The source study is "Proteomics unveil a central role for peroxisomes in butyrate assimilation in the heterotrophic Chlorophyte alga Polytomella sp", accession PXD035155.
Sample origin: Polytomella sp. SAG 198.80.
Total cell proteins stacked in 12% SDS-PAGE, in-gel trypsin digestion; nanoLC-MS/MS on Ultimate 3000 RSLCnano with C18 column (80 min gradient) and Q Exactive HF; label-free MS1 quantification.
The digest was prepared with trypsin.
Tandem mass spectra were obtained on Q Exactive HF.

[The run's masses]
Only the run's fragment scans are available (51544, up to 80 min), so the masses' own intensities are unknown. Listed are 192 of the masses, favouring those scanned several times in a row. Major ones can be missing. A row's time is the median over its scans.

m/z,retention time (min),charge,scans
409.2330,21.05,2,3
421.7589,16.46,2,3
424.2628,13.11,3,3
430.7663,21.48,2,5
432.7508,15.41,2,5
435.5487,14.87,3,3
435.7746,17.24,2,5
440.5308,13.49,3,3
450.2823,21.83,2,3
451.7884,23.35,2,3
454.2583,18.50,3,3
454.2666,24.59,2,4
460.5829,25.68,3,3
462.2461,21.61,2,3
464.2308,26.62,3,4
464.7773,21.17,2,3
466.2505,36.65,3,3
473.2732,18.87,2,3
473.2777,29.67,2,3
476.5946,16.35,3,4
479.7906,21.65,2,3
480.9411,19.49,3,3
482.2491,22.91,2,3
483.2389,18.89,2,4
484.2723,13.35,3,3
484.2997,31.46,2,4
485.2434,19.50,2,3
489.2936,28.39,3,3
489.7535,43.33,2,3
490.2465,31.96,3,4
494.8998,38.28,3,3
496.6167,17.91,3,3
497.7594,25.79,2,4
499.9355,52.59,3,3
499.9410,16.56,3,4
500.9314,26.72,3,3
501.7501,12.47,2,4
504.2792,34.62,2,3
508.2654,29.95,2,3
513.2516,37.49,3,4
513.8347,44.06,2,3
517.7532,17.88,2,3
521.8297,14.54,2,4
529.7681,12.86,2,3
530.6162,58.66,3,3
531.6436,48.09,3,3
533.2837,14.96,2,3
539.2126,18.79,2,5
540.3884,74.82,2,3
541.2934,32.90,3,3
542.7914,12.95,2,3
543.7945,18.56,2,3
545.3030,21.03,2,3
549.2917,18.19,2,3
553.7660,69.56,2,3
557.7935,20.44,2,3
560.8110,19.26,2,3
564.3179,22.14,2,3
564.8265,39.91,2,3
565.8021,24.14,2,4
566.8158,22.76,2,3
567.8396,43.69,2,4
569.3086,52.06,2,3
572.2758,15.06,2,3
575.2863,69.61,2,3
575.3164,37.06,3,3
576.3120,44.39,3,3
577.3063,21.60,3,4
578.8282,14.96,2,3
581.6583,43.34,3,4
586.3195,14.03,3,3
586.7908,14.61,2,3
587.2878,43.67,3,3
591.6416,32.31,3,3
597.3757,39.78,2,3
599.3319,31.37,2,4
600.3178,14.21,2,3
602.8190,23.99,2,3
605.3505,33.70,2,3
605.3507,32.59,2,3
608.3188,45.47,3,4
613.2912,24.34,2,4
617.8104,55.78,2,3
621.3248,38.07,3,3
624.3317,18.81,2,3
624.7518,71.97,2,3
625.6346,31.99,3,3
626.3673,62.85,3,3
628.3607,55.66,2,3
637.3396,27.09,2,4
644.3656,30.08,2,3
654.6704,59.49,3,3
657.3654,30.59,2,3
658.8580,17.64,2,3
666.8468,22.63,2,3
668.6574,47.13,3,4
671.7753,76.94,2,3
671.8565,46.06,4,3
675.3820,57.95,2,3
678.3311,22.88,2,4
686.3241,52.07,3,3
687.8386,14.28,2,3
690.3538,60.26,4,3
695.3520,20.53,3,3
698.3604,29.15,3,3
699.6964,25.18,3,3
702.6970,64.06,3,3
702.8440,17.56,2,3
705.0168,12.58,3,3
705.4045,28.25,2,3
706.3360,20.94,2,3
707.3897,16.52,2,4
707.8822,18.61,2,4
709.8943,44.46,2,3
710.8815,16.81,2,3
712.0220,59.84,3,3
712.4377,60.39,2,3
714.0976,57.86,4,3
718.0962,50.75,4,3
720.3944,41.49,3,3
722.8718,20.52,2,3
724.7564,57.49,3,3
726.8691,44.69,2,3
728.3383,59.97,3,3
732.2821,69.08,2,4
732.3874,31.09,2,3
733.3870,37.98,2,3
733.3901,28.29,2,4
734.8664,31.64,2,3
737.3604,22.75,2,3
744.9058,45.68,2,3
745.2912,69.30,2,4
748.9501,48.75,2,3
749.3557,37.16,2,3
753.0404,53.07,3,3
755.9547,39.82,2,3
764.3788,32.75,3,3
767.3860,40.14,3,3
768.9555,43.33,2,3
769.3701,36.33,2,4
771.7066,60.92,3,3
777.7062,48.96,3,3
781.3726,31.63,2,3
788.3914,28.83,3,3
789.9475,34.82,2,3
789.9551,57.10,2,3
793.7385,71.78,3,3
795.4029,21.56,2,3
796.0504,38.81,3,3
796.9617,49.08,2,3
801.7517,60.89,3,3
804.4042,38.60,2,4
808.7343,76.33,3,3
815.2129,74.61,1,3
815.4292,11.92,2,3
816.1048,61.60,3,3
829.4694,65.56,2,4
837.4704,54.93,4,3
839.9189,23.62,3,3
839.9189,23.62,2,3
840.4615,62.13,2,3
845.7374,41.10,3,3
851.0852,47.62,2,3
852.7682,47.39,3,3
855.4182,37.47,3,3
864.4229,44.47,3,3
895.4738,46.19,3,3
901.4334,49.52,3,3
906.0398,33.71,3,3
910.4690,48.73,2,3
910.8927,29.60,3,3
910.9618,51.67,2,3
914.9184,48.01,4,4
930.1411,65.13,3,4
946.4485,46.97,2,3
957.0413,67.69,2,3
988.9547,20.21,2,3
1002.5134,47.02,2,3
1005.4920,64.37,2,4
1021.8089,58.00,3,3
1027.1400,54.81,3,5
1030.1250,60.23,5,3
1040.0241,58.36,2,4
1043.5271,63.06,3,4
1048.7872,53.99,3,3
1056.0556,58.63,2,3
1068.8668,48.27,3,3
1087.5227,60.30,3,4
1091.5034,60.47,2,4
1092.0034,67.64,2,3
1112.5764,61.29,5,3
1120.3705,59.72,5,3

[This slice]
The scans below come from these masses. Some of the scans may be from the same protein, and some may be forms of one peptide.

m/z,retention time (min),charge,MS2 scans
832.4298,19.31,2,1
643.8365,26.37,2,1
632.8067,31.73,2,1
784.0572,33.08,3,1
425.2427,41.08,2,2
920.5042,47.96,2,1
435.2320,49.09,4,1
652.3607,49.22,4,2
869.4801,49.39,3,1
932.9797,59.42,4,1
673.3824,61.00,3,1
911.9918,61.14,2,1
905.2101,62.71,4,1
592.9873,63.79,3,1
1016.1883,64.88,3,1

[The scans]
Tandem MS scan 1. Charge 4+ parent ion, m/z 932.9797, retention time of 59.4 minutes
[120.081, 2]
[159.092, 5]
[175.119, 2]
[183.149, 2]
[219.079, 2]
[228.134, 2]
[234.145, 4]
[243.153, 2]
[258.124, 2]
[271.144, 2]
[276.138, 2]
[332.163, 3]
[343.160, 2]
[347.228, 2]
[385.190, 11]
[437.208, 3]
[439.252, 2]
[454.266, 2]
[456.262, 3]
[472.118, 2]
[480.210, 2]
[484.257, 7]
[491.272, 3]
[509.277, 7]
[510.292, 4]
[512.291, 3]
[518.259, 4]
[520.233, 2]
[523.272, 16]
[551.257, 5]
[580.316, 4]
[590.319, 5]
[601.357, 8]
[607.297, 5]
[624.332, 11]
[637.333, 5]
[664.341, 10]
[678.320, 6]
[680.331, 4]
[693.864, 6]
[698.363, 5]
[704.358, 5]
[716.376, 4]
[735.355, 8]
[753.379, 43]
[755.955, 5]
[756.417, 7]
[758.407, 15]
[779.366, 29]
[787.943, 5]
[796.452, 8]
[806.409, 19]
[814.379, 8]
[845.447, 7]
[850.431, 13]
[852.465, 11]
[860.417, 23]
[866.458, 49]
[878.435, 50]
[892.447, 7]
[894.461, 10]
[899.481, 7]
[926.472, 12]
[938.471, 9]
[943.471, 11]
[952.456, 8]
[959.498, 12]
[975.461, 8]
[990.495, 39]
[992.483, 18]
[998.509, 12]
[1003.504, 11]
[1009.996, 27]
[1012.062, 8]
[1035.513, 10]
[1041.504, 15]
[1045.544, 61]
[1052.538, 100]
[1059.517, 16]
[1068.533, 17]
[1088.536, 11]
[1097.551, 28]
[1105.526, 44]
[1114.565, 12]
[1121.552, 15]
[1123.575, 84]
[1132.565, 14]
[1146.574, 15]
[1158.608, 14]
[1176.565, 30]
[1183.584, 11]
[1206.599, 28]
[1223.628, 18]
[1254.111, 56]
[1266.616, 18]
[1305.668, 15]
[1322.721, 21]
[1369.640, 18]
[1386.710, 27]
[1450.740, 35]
Proposed peptide: AM[+15.9949]LM[+15.9949]KPDILLLDEPTNHLDVTNVAWLENYLSK
Confidence: 99%
Peaks accounted for:
y2 234.145
y3 347.228
y4 510.292
y5 624.332
y6 753.379
y7 866.458
y8 1052.538
y9 1123.575
b2 219.079
b3 332.163
b5 607.297
b6 704.358
b9 1045.544
b9^2+ 523.272
b10 1158.608
b12 1386.710
b12^2+ 693.864
b13^2+ 758.407
b20^2+ 1146.574
b22^2+ 1254.111
y6-H2O 735.355
y8-NH3 1035.513
y8-NH3^2+ 518.259
b19-NH3^2+ 1088.536
PDIL internal 439.252
KPDI internal 454.266
PTNHLD internal 678.320
imm W 159.092

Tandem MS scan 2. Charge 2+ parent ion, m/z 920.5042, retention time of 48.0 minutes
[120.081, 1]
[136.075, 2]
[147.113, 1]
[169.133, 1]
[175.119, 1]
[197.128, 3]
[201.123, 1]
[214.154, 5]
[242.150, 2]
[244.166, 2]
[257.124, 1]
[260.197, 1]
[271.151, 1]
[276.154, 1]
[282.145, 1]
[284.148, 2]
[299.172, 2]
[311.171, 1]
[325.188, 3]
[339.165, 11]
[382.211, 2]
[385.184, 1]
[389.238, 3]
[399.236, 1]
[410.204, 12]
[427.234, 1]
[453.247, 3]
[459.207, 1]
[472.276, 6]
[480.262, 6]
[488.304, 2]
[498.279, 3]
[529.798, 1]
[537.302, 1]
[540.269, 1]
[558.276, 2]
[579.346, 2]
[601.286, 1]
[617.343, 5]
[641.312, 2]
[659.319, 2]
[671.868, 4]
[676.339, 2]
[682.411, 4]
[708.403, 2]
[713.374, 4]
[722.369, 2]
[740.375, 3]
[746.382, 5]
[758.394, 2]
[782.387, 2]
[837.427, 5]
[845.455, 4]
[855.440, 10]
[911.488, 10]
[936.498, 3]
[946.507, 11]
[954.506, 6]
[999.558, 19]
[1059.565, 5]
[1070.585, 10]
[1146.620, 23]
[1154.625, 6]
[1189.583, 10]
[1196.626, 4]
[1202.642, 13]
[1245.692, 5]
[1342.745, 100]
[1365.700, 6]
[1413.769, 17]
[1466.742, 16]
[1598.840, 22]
Proposed peptide: QIGGAAPVSLTVEEVLEK
Confidence: 99%
Peaks accounted for:
y1 147.113
y2 276.154
y3 389.238
y4 488.304
y5 617.343
y6 746.382
y7 845.455
y8 946.507
y10 1146.620
y11 1245.692
y12 1342.745
y12^2+ 671.868
y13 1413.769
y16 1598.840
b2 242.150
b3 299.172
b5 427.234
b3-NH3 282.145
b4-NH3 339.165
b5-NH3 410.204
b6-H2O 480.262
a2 214.154
a5 399.236
precursor-H2O^2+ 911.488
PV-CO internal 169.133
PV internal 197.128
SL internal 201.123
GGAA internal 257.124
TVEE internal 459.207

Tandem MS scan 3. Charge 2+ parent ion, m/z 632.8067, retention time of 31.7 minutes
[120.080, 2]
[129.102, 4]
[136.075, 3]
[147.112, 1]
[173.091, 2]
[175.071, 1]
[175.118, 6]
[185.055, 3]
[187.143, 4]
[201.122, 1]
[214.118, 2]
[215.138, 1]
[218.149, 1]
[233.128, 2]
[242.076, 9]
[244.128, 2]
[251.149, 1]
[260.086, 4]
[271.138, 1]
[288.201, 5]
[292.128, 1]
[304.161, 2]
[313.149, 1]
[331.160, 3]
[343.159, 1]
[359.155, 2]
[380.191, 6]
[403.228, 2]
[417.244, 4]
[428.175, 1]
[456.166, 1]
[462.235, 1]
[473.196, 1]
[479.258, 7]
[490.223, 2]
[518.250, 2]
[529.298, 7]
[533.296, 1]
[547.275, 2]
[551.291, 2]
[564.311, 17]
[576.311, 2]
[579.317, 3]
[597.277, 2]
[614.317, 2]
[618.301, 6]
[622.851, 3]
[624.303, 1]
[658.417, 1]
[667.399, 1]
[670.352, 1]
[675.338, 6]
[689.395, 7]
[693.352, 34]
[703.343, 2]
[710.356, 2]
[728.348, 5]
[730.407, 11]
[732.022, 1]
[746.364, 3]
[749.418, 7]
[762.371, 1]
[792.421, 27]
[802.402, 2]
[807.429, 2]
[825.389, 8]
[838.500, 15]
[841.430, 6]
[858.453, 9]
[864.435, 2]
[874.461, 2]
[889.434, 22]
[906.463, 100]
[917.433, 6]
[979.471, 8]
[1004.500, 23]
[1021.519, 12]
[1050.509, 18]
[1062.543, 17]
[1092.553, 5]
Proposed peptide: DSGVNVEFLER
Confidence: 99%
Peaks accounted for:
y1 175.118
y2 304.161
y3 417.244
y4 564.311
y5 693.352
y6 792.421
y7 906.463
y9 1062.543
b3 260.086
b4 359.155
b5 473.196
y5-H2O 675.338
y7-NH3 889.434
b2-H2O 185.055
b3-H2O 242.076
b5-NH3 456.166
a2 175.071
a4 331.160
VN internal 214.118
SGV internal 244.128
GVN internal 271.138
NVE internal 343.159
NVEF internal 490.223
imm F 120.080

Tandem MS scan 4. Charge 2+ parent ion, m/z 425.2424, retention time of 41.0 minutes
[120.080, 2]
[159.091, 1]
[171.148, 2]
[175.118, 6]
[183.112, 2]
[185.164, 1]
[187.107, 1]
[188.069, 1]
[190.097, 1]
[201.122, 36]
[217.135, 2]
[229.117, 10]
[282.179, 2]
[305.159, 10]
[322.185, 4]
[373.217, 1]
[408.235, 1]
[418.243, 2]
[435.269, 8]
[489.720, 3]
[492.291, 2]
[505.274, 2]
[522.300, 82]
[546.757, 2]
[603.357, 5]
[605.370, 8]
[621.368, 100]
Proposed peptide: DLVSIFR
Confidence: 99%
Peaks accounted for:
y1 175.118
y2 322.185
y3 435.269
y4 522.300
y5 621.368
b2 229.117
y2-NH3 305.159
y3-NH3 418.243
y4-NH3 505.274
y5-H2O 603.357
a2 201.122
VS internal 187.107
imm F 120.080

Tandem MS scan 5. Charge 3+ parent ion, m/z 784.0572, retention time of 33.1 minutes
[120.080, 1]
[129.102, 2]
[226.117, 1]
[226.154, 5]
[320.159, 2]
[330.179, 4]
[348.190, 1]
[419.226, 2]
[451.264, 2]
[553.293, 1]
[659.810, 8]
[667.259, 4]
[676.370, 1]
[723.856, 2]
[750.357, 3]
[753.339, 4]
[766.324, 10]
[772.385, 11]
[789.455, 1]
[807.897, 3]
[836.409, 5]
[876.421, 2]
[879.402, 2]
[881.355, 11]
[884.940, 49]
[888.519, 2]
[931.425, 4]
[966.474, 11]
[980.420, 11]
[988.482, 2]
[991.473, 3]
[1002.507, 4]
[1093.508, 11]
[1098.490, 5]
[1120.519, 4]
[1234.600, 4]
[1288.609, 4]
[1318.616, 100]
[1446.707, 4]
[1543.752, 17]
Proposed peptide: VTFAYPGAPKPQLVDVTC[+57.0215]AC[+57.0215]R
Confidence: 99%
Peaks accounted for:
y5 667.259
y6 766.324
y7 881.355
y8 980.420
y9 1093.508
y11 1318.616
y11^2+ 659.810
y12 1446.707
y12^2+ 723.856
y13 1543.752
y13^2+ 772.385
y14^2+ 807.897
y15^2+ 836.409
y16^2+ 884.940
y17^2+ 966.474
b3 348.190
b4 419.226
y16-NH3^2+ 876.421
b3-H2O 330.179
PQ internal 226.117
PK internal 226.154
TFA internal 320.159
PKPQ internal 451.264
PQLVD internal 553.293
imm F 120.080

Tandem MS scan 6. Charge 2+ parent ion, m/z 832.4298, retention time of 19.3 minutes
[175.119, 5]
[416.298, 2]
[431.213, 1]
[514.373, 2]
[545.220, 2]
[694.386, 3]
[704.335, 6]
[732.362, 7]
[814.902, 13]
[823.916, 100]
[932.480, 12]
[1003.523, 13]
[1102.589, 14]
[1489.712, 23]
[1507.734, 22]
Proposed peptide: RGYNIQSLAVGNSER
Confidence: 90%
Peaks accounted for:
y1 175.119
y7 732.362
y14 1507.734
b8 932.480
b9 1003.523
b10 1102.589
b14 1489.712
y5-NH3 545.220
precursor-NH3^2+ 823.916

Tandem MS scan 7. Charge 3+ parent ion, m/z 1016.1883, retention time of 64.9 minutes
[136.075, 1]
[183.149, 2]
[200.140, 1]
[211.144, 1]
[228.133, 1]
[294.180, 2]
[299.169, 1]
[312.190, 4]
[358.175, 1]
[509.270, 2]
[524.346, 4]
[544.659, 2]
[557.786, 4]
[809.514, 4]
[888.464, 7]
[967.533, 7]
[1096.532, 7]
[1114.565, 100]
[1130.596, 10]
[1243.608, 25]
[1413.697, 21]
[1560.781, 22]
Proposed peptide: PLTIVSVEQYLQDFGLEPEFGTHSAIR
Confidence: 90%
Peaks accounted for:
y8 888.464
y10 1114.565
y10^2+ 557.786
y11 1243.608
y13 1413.697
y14 1560.781
b2 211.144
b3 312.190
b5 524.346
b9 967.533
b10 1130.596
y10-H2O 1096.532
b3-H2O 294.180
a2 183.149
imm Y 136.075

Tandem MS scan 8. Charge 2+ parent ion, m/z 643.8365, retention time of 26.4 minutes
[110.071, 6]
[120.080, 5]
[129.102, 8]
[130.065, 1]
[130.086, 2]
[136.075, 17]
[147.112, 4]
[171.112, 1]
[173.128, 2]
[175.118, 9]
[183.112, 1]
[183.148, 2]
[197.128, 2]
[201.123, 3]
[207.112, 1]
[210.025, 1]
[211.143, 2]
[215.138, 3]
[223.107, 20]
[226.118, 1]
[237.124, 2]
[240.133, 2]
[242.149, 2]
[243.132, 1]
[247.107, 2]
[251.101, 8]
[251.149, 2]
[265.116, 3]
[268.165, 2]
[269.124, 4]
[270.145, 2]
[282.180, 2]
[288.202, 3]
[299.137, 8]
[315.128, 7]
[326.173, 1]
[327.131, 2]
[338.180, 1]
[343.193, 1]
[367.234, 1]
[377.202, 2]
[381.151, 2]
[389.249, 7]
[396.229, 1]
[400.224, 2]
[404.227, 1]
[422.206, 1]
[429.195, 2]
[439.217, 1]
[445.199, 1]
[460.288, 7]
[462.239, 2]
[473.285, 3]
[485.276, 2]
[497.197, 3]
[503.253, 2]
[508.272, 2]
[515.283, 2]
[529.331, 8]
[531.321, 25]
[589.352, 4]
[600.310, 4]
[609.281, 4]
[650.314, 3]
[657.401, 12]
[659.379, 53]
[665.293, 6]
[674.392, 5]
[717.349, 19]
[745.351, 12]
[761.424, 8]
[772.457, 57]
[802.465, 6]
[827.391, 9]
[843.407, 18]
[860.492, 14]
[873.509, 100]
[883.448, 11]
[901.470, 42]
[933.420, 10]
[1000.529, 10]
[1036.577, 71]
Proposed peptide: SYYTLQAATLR
Confidence: 99%
Peaks accounted for:
y1 175.118
y2 288.202
y3 389.249
y4 460.288
y5 531.321
y6 659.379
y7 772.457
y8 873.509
y9 1036.577
b2 251.101
b7 827.391
b4-H2O 497.197
a2 223.107
TL-H2O internal 197.128
TL internal 215.138
YT-CO internal 237.124
LQ internal 242.149
YT-H2O internal 247.107
YT internal 265.116
YY-CO internal 299.137
YY internal 327.131
imm Y 136.075

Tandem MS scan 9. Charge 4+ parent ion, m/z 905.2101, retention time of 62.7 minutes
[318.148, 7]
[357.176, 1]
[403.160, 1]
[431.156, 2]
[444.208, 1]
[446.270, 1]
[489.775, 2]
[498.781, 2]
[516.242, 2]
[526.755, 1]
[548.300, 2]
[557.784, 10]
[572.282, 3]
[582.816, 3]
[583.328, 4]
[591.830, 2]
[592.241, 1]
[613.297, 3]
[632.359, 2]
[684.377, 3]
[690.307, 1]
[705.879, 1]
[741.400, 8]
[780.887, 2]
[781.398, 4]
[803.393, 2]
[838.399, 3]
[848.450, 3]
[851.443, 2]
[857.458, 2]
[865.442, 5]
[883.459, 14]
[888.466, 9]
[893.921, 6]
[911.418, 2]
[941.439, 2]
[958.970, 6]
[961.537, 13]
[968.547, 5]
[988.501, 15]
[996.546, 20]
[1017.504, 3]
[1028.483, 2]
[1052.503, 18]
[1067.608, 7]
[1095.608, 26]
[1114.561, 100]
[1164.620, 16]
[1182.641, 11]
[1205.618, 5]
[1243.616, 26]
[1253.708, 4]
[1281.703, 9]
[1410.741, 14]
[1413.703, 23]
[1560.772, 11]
Compared with scan 7, the neutral mass is about 571.27 Da heavier. The peaks in common include scan 7's y8, y10, y10^2+, y11, y13 and y14. Moved by the same mass: that scan's b3 to 883.459 (b9 here), b5 to 1095.608 (b11 here).
Proposed peptide: GESAARPLTIVSVEQYLQDFGLEPEFGTHSAIR
Confidence: 99%
Peaks accounted for:
y4 446.270
y5 583.328
y6 684.377
y7 741.400
y8 888.466
y9 1017.504
y10 1114.561
y10^2+ 557.784
y11 1243.616
y13 1413.703
y14 1560.772
y14^2+ 780.887
y15^2+ 838.399
y17^2+ 958.970
b6 572.282
b9 883.459
b10 996.546
b10^2+ 498.781
b11 1095.608
b12 1182.641
b12^2+ 591.830
b13 1281.703
b14 1410.741
b14^2+ 705.879
b16^2+ 851.443
y11-H2O^2+ 613.297
y16-NH3^2+ 893.921
b9-H2O 865.442
b10-H2O^2+ 489.775
b12-H2O 1164.620
b12-H2O^2+ 582.816
b13-H2O^2+ 632.359
a10 968.547
a13 1253.708
VEQ internal 357.176
SVEQ internal 444.208

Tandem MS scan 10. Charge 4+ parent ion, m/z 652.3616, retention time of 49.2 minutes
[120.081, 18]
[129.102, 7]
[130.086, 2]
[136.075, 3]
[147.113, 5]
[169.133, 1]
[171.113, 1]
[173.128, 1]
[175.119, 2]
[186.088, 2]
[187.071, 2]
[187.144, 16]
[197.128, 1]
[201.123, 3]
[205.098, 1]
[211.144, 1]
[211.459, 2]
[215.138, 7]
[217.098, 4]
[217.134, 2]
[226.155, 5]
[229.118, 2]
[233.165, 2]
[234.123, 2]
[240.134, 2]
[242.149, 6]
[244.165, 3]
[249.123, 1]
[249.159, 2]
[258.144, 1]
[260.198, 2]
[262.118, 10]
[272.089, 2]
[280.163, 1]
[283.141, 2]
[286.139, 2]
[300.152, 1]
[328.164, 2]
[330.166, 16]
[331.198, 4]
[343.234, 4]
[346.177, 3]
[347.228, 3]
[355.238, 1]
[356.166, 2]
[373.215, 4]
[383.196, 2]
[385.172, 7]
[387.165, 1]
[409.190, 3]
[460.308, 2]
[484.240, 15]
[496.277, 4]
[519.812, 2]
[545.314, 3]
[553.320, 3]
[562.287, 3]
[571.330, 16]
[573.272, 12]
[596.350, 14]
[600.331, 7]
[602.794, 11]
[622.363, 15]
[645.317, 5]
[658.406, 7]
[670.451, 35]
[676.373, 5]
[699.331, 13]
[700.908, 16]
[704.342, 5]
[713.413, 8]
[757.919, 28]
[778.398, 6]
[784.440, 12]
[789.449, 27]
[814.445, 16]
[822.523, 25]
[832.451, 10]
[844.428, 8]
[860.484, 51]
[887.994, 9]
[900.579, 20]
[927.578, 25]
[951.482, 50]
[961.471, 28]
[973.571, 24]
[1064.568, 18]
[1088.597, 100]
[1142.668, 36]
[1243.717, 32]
Proposed peptide: FNFPKPTFLDGVTSQEKPLLSLK
Confidence: 99%
Peaks accounted for:
y1 147.113
y2 260.198
y3 347.228
y4 460.308
y6 670.451
y8 927.578
y10 1142.668
y11 1243.717
y11^2+ 622.363
y14^2+ 757.919
y16^2+ 887.994
b2 262.118
b3 409.190
b7 832.451
y1-H2O 129.102
y1-NH3 130.086
y9-NH3^2+ 519.812
a2 234.123
GVT-H2O internal 240.134
GVT internal 258.144
LDG internal 286.139
PTF-H2O internal 328.164
PTF internal 346.177
imm F 120.081

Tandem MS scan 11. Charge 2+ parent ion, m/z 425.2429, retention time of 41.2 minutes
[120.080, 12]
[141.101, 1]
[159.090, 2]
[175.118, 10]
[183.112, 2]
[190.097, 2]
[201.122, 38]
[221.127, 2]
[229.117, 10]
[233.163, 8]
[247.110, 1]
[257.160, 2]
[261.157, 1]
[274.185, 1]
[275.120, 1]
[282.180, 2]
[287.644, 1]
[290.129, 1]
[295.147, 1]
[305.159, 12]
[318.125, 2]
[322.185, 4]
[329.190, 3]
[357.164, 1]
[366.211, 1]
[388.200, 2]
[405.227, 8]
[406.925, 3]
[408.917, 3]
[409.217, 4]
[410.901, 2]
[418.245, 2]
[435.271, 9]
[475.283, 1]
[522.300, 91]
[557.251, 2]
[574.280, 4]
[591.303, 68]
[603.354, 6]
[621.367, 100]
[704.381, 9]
Same precursor as scan 4 and at about the same time. The peaks in common include scan 4's b2, y1, y2, y3, y4 and y5.
Proposed peptide: DLVSIFR
Confidence: 99%
Peaks accounted for:
y1 175.118
y2 322.185
y3 435.271
y4 522.300
y5 621.367
b2 229.117
y2-NH3 305.159
y3-NH3 418.245
y5-H2O 603.354
a2 201.122
IF-CO internal 233.163
IF internal 261.157
imm F 120.080

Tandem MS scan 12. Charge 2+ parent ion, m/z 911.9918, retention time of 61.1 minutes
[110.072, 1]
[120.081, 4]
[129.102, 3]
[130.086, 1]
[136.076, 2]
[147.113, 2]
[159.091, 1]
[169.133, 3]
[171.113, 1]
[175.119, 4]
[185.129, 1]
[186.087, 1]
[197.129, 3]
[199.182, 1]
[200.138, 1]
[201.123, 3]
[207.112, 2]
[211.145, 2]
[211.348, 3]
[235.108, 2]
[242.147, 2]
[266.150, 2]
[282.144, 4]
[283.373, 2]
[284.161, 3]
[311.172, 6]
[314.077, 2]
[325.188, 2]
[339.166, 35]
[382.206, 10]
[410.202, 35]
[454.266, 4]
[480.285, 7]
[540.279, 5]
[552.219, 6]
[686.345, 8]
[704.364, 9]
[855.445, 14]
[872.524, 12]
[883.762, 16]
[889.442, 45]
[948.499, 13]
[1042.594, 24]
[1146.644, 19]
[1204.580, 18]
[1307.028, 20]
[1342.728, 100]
Relative to scan 2, the neutral mass is about 17.02 Da lighter. Recurring here: scan 2's y1. Shifted by that mass: scan 2's b3 to 282.144, b5 to 410.202.
Proposed peptide: [-17.0265]-QIGGAAPVSLTVEEVLEK
Confidence: 90%
Peaks accounted for:
y1 147.113
b3 282.144
b4 339.166
b5 410.202
y1-H2O 129.102
y1-NH3 130.086
b2-H2O 207.112
a2 197.129
a4 311.172
a5 382.206
IG internal 171.113
GGA internal 186.087
SL internal 201.123
PVS-H2O internal 266.150
PVS internal 284.161

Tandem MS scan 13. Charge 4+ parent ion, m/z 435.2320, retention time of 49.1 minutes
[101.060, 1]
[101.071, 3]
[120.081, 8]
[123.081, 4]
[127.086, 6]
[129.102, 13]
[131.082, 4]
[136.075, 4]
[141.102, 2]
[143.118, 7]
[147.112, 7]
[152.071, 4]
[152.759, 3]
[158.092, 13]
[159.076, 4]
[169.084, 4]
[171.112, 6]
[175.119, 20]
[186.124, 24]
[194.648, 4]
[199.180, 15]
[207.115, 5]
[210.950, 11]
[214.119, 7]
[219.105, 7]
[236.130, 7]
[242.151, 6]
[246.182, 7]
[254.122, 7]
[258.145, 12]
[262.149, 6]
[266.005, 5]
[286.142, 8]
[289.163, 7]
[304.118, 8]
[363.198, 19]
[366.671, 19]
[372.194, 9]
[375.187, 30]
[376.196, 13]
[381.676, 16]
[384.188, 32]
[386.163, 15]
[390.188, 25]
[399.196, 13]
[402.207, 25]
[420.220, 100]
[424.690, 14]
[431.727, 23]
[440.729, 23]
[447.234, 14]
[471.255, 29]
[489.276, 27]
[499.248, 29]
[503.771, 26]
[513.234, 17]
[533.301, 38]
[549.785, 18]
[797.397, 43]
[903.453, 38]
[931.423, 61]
Proposed peptide: unassigned

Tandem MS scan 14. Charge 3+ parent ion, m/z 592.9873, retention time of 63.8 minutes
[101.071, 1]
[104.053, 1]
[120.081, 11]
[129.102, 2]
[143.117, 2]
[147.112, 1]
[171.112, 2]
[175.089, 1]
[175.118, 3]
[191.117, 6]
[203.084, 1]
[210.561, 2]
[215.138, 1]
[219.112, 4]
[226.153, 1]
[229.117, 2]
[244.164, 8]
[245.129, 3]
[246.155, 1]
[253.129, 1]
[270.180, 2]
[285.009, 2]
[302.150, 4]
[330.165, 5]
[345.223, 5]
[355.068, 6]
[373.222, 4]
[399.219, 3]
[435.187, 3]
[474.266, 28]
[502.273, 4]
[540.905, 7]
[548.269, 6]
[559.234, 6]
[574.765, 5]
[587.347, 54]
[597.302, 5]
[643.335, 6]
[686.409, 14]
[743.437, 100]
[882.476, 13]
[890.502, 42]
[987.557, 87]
Proposed peptide: AFTDLLEPFGVLEVAR
Confidence: 99%
Peaks accounted for:
y1 175.118
y2 246.155
y3 345.223
y4 474.266
y5 587.347
y6 686.409
y7 743.437
y8 890.502
y9 987.557
b2 219.112
b4 435.187
b5 548.269
b3-H2O 302.150
b6-H2O 643.335
a2 191.117
VA-CO internal 143.117
VA internal 171.112
DL internal 229.117
PF internal 245.129
GVL internal 270.180
TDL internal 330.165
GVLE internal 399.219
imm F 120.081

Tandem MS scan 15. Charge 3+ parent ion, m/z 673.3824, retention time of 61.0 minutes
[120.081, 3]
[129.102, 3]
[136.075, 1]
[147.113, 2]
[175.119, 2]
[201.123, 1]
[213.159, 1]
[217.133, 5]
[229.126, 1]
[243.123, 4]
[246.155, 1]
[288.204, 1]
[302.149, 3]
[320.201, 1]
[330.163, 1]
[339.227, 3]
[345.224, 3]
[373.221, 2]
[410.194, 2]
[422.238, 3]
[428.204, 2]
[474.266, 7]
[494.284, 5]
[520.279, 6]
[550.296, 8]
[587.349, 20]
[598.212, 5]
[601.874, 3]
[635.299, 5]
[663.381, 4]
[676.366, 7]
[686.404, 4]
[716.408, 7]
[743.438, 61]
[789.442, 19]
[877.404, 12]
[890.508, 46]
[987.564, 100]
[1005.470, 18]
Compared with scan 14, this peptide measures about 241.19 Da heavier. Recurring here: that scan's y1, y2, y3, y4, y5, y7, y8 and y9. Moved by the same mass: scan 14's b4 to 676.366 (b6 here), b5 to 789.442 (b7 here).
Proposed peptide: LKAFTDLLEPFGVLEVAR
Confidence: 99%
Peaks accounted for:
y1 175.119
y2 246.155
y3 345.224
y4 474.266
y5 587.349
y7 743.438
y8 890.508
y9 987.564
y9^2+ 494.284
b6 676.366
b7 789.442
y2-NH3 229.126
y10-NH3^2+ 550.296
y12-NH3^2+ 663.381
VL internal 213.159
PFG internal 302.149
TDL internal 330.163
imm F 120.081

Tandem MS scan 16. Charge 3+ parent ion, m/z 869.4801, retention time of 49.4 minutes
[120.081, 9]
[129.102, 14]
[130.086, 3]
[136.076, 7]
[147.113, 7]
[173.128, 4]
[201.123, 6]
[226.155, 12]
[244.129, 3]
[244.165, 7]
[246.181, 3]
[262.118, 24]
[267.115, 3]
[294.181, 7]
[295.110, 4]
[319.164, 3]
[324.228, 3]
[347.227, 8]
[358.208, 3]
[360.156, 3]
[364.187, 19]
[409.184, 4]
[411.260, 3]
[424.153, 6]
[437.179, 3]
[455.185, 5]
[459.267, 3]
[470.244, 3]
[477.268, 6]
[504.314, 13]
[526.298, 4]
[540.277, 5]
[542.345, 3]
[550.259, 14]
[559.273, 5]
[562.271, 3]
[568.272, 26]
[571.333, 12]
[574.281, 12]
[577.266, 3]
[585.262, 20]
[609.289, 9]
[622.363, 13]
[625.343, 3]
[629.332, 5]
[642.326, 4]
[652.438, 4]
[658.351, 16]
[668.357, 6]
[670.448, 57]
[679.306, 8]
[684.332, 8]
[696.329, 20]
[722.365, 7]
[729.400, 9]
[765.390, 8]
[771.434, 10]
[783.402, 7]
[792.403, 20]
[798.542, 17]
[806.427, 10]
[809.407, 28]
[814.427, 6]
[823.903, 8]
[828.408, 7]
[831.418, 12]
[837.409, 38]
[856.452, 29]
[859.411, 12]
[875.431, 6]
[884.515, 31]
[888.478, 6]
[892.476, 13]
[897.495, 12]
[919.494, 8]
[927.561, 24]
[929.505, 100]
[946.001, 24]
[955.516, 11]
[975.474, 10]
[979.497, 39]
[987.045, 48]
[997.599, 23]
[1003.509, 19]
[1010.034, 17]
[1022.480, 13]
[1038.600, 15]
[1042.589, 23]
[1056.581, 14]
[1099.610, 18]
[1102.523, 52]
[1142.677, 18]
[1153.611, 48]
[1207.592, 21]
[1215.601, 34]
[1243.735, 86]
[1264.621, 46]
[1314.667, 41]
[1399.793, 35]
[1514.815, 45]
The same neutral mass as scan 10, at another charge and at about the same time. The peaks in common include scan 10's b2, b3, y1, y3, y6, y10, y11 and y11^2+.
Proposed peptide: FNFPKPTFLDGVTSQEKPLLSLK
Confidence: 99%
Peaks accounted for:
y1 147.113
y3 347.227
y6 670.448
y7 798.542
y10 1142.677
y11 1243.735
y11^2+ 622.363
y13 1399.793
y14 1514.815
y18^2+ 987.045
y20^2+ 1099.610
b2 262.118
b3 409.184
b8 979.497
b10 1207.592
b11 1264.621
y1-H2O 129.102
y1-NH3 130.086
y6-H2O 652.438
y9-NH3 1038.600
y17-H2O^2+ 929.505
y19-NH3^2+ 1042.589
b7-H2O 814.427
b15-H2O^2+ 831.418
VT-CO internal 173.128
VT internal 201.123
PK internal 226.155
PLL internal 324.228
PLLS internal 411.260
PTFLD internal 574.281
imm F 120.081

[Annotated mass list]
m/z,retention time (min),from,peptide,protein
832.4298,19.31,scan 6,RGYNIQSLAVGNSER,Acetolactate synthase small subunit (A6XGU4)
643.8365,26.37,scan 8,SYYTLQAATLR,ABC transporter domain-containing protein (A0A7S0US55)
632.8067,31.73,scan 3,DSGVNVEFLER,Acetolactate synthase small subunit (A6XGU4)
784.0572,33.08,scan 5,VTFAYPGAPKPQLVDVTC[+57.0215]AC[+57.0215]R,ABC transporter domain-containing protein (A0A7S0US55)
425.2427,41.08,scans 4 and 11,DLVSIFR,Acetolactate synthase small subunit (A6XGU4)
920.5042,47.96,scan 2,QIGGAAPVSLTVEEVLEK,ABC transporter domain-containing protein (A0A7S0US55)
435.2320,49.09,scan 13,unassigned,-
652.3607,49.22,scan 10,FNFPKPTFLDGVTSQEKPLLSLK,ABC transporter domain-containing protein (A0A7S0US55)
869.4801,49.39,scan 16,FNFPKPTFLDGVTSQEKPLLSLK,ABC transporter domain-containing protein (A0A7S0US55)
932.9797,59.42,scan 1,AM[+15.9949]LM[+15.9949]KPDILLLDEPTNHLDVTNVAWLENYLSK,ABC transporter domain-containing protein (A0A7S0US55)
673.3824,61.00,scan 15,LKAFTDLLEPFGVLEVAR,Acetolactate synthase small subunit (A6XGU4)
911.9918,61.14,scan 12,[-17.0265]-QIGGAAPVSLTVEEVLEK,ABC transporter domain-containing protein (A0A7S0US55)
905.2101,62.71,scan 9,GESAARPLTIVSVEQYLQDFGLEPEFGTHSAIR,ABC transporter domain-containing protein (A0A7S0US55)
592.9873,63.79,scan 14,AFTDLLEPFGVLEVAR,Acetolactate synthase small subunit (A6XGU4)
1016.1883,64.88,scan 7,PLTIVSVEQYLQDFGLEPEFGTHSAIR,ABC transporter domain-containing protein (A0A7S0US55)

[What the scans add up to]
- Scans 1, 2, 5, 7, 8, 9, 10, 12 and 16: 7 peptides of ABC transporter domain-containing protein (PPAR00522_LOCUS4191, A0A7S0US55, Polytomella parva). These scans cover residues 42-59, 258-289, 340-373, 375-395 and 558-590 of its 680 residues.
- Scans 3, 4, 6, 11, 14 and 15: 5 peptides of Acetolactate synthase small subunit (A6XGU4, Polytomella parva). These scans cover residues 10-24, 87-93, 115-132 and 141-151 of its 158 residues.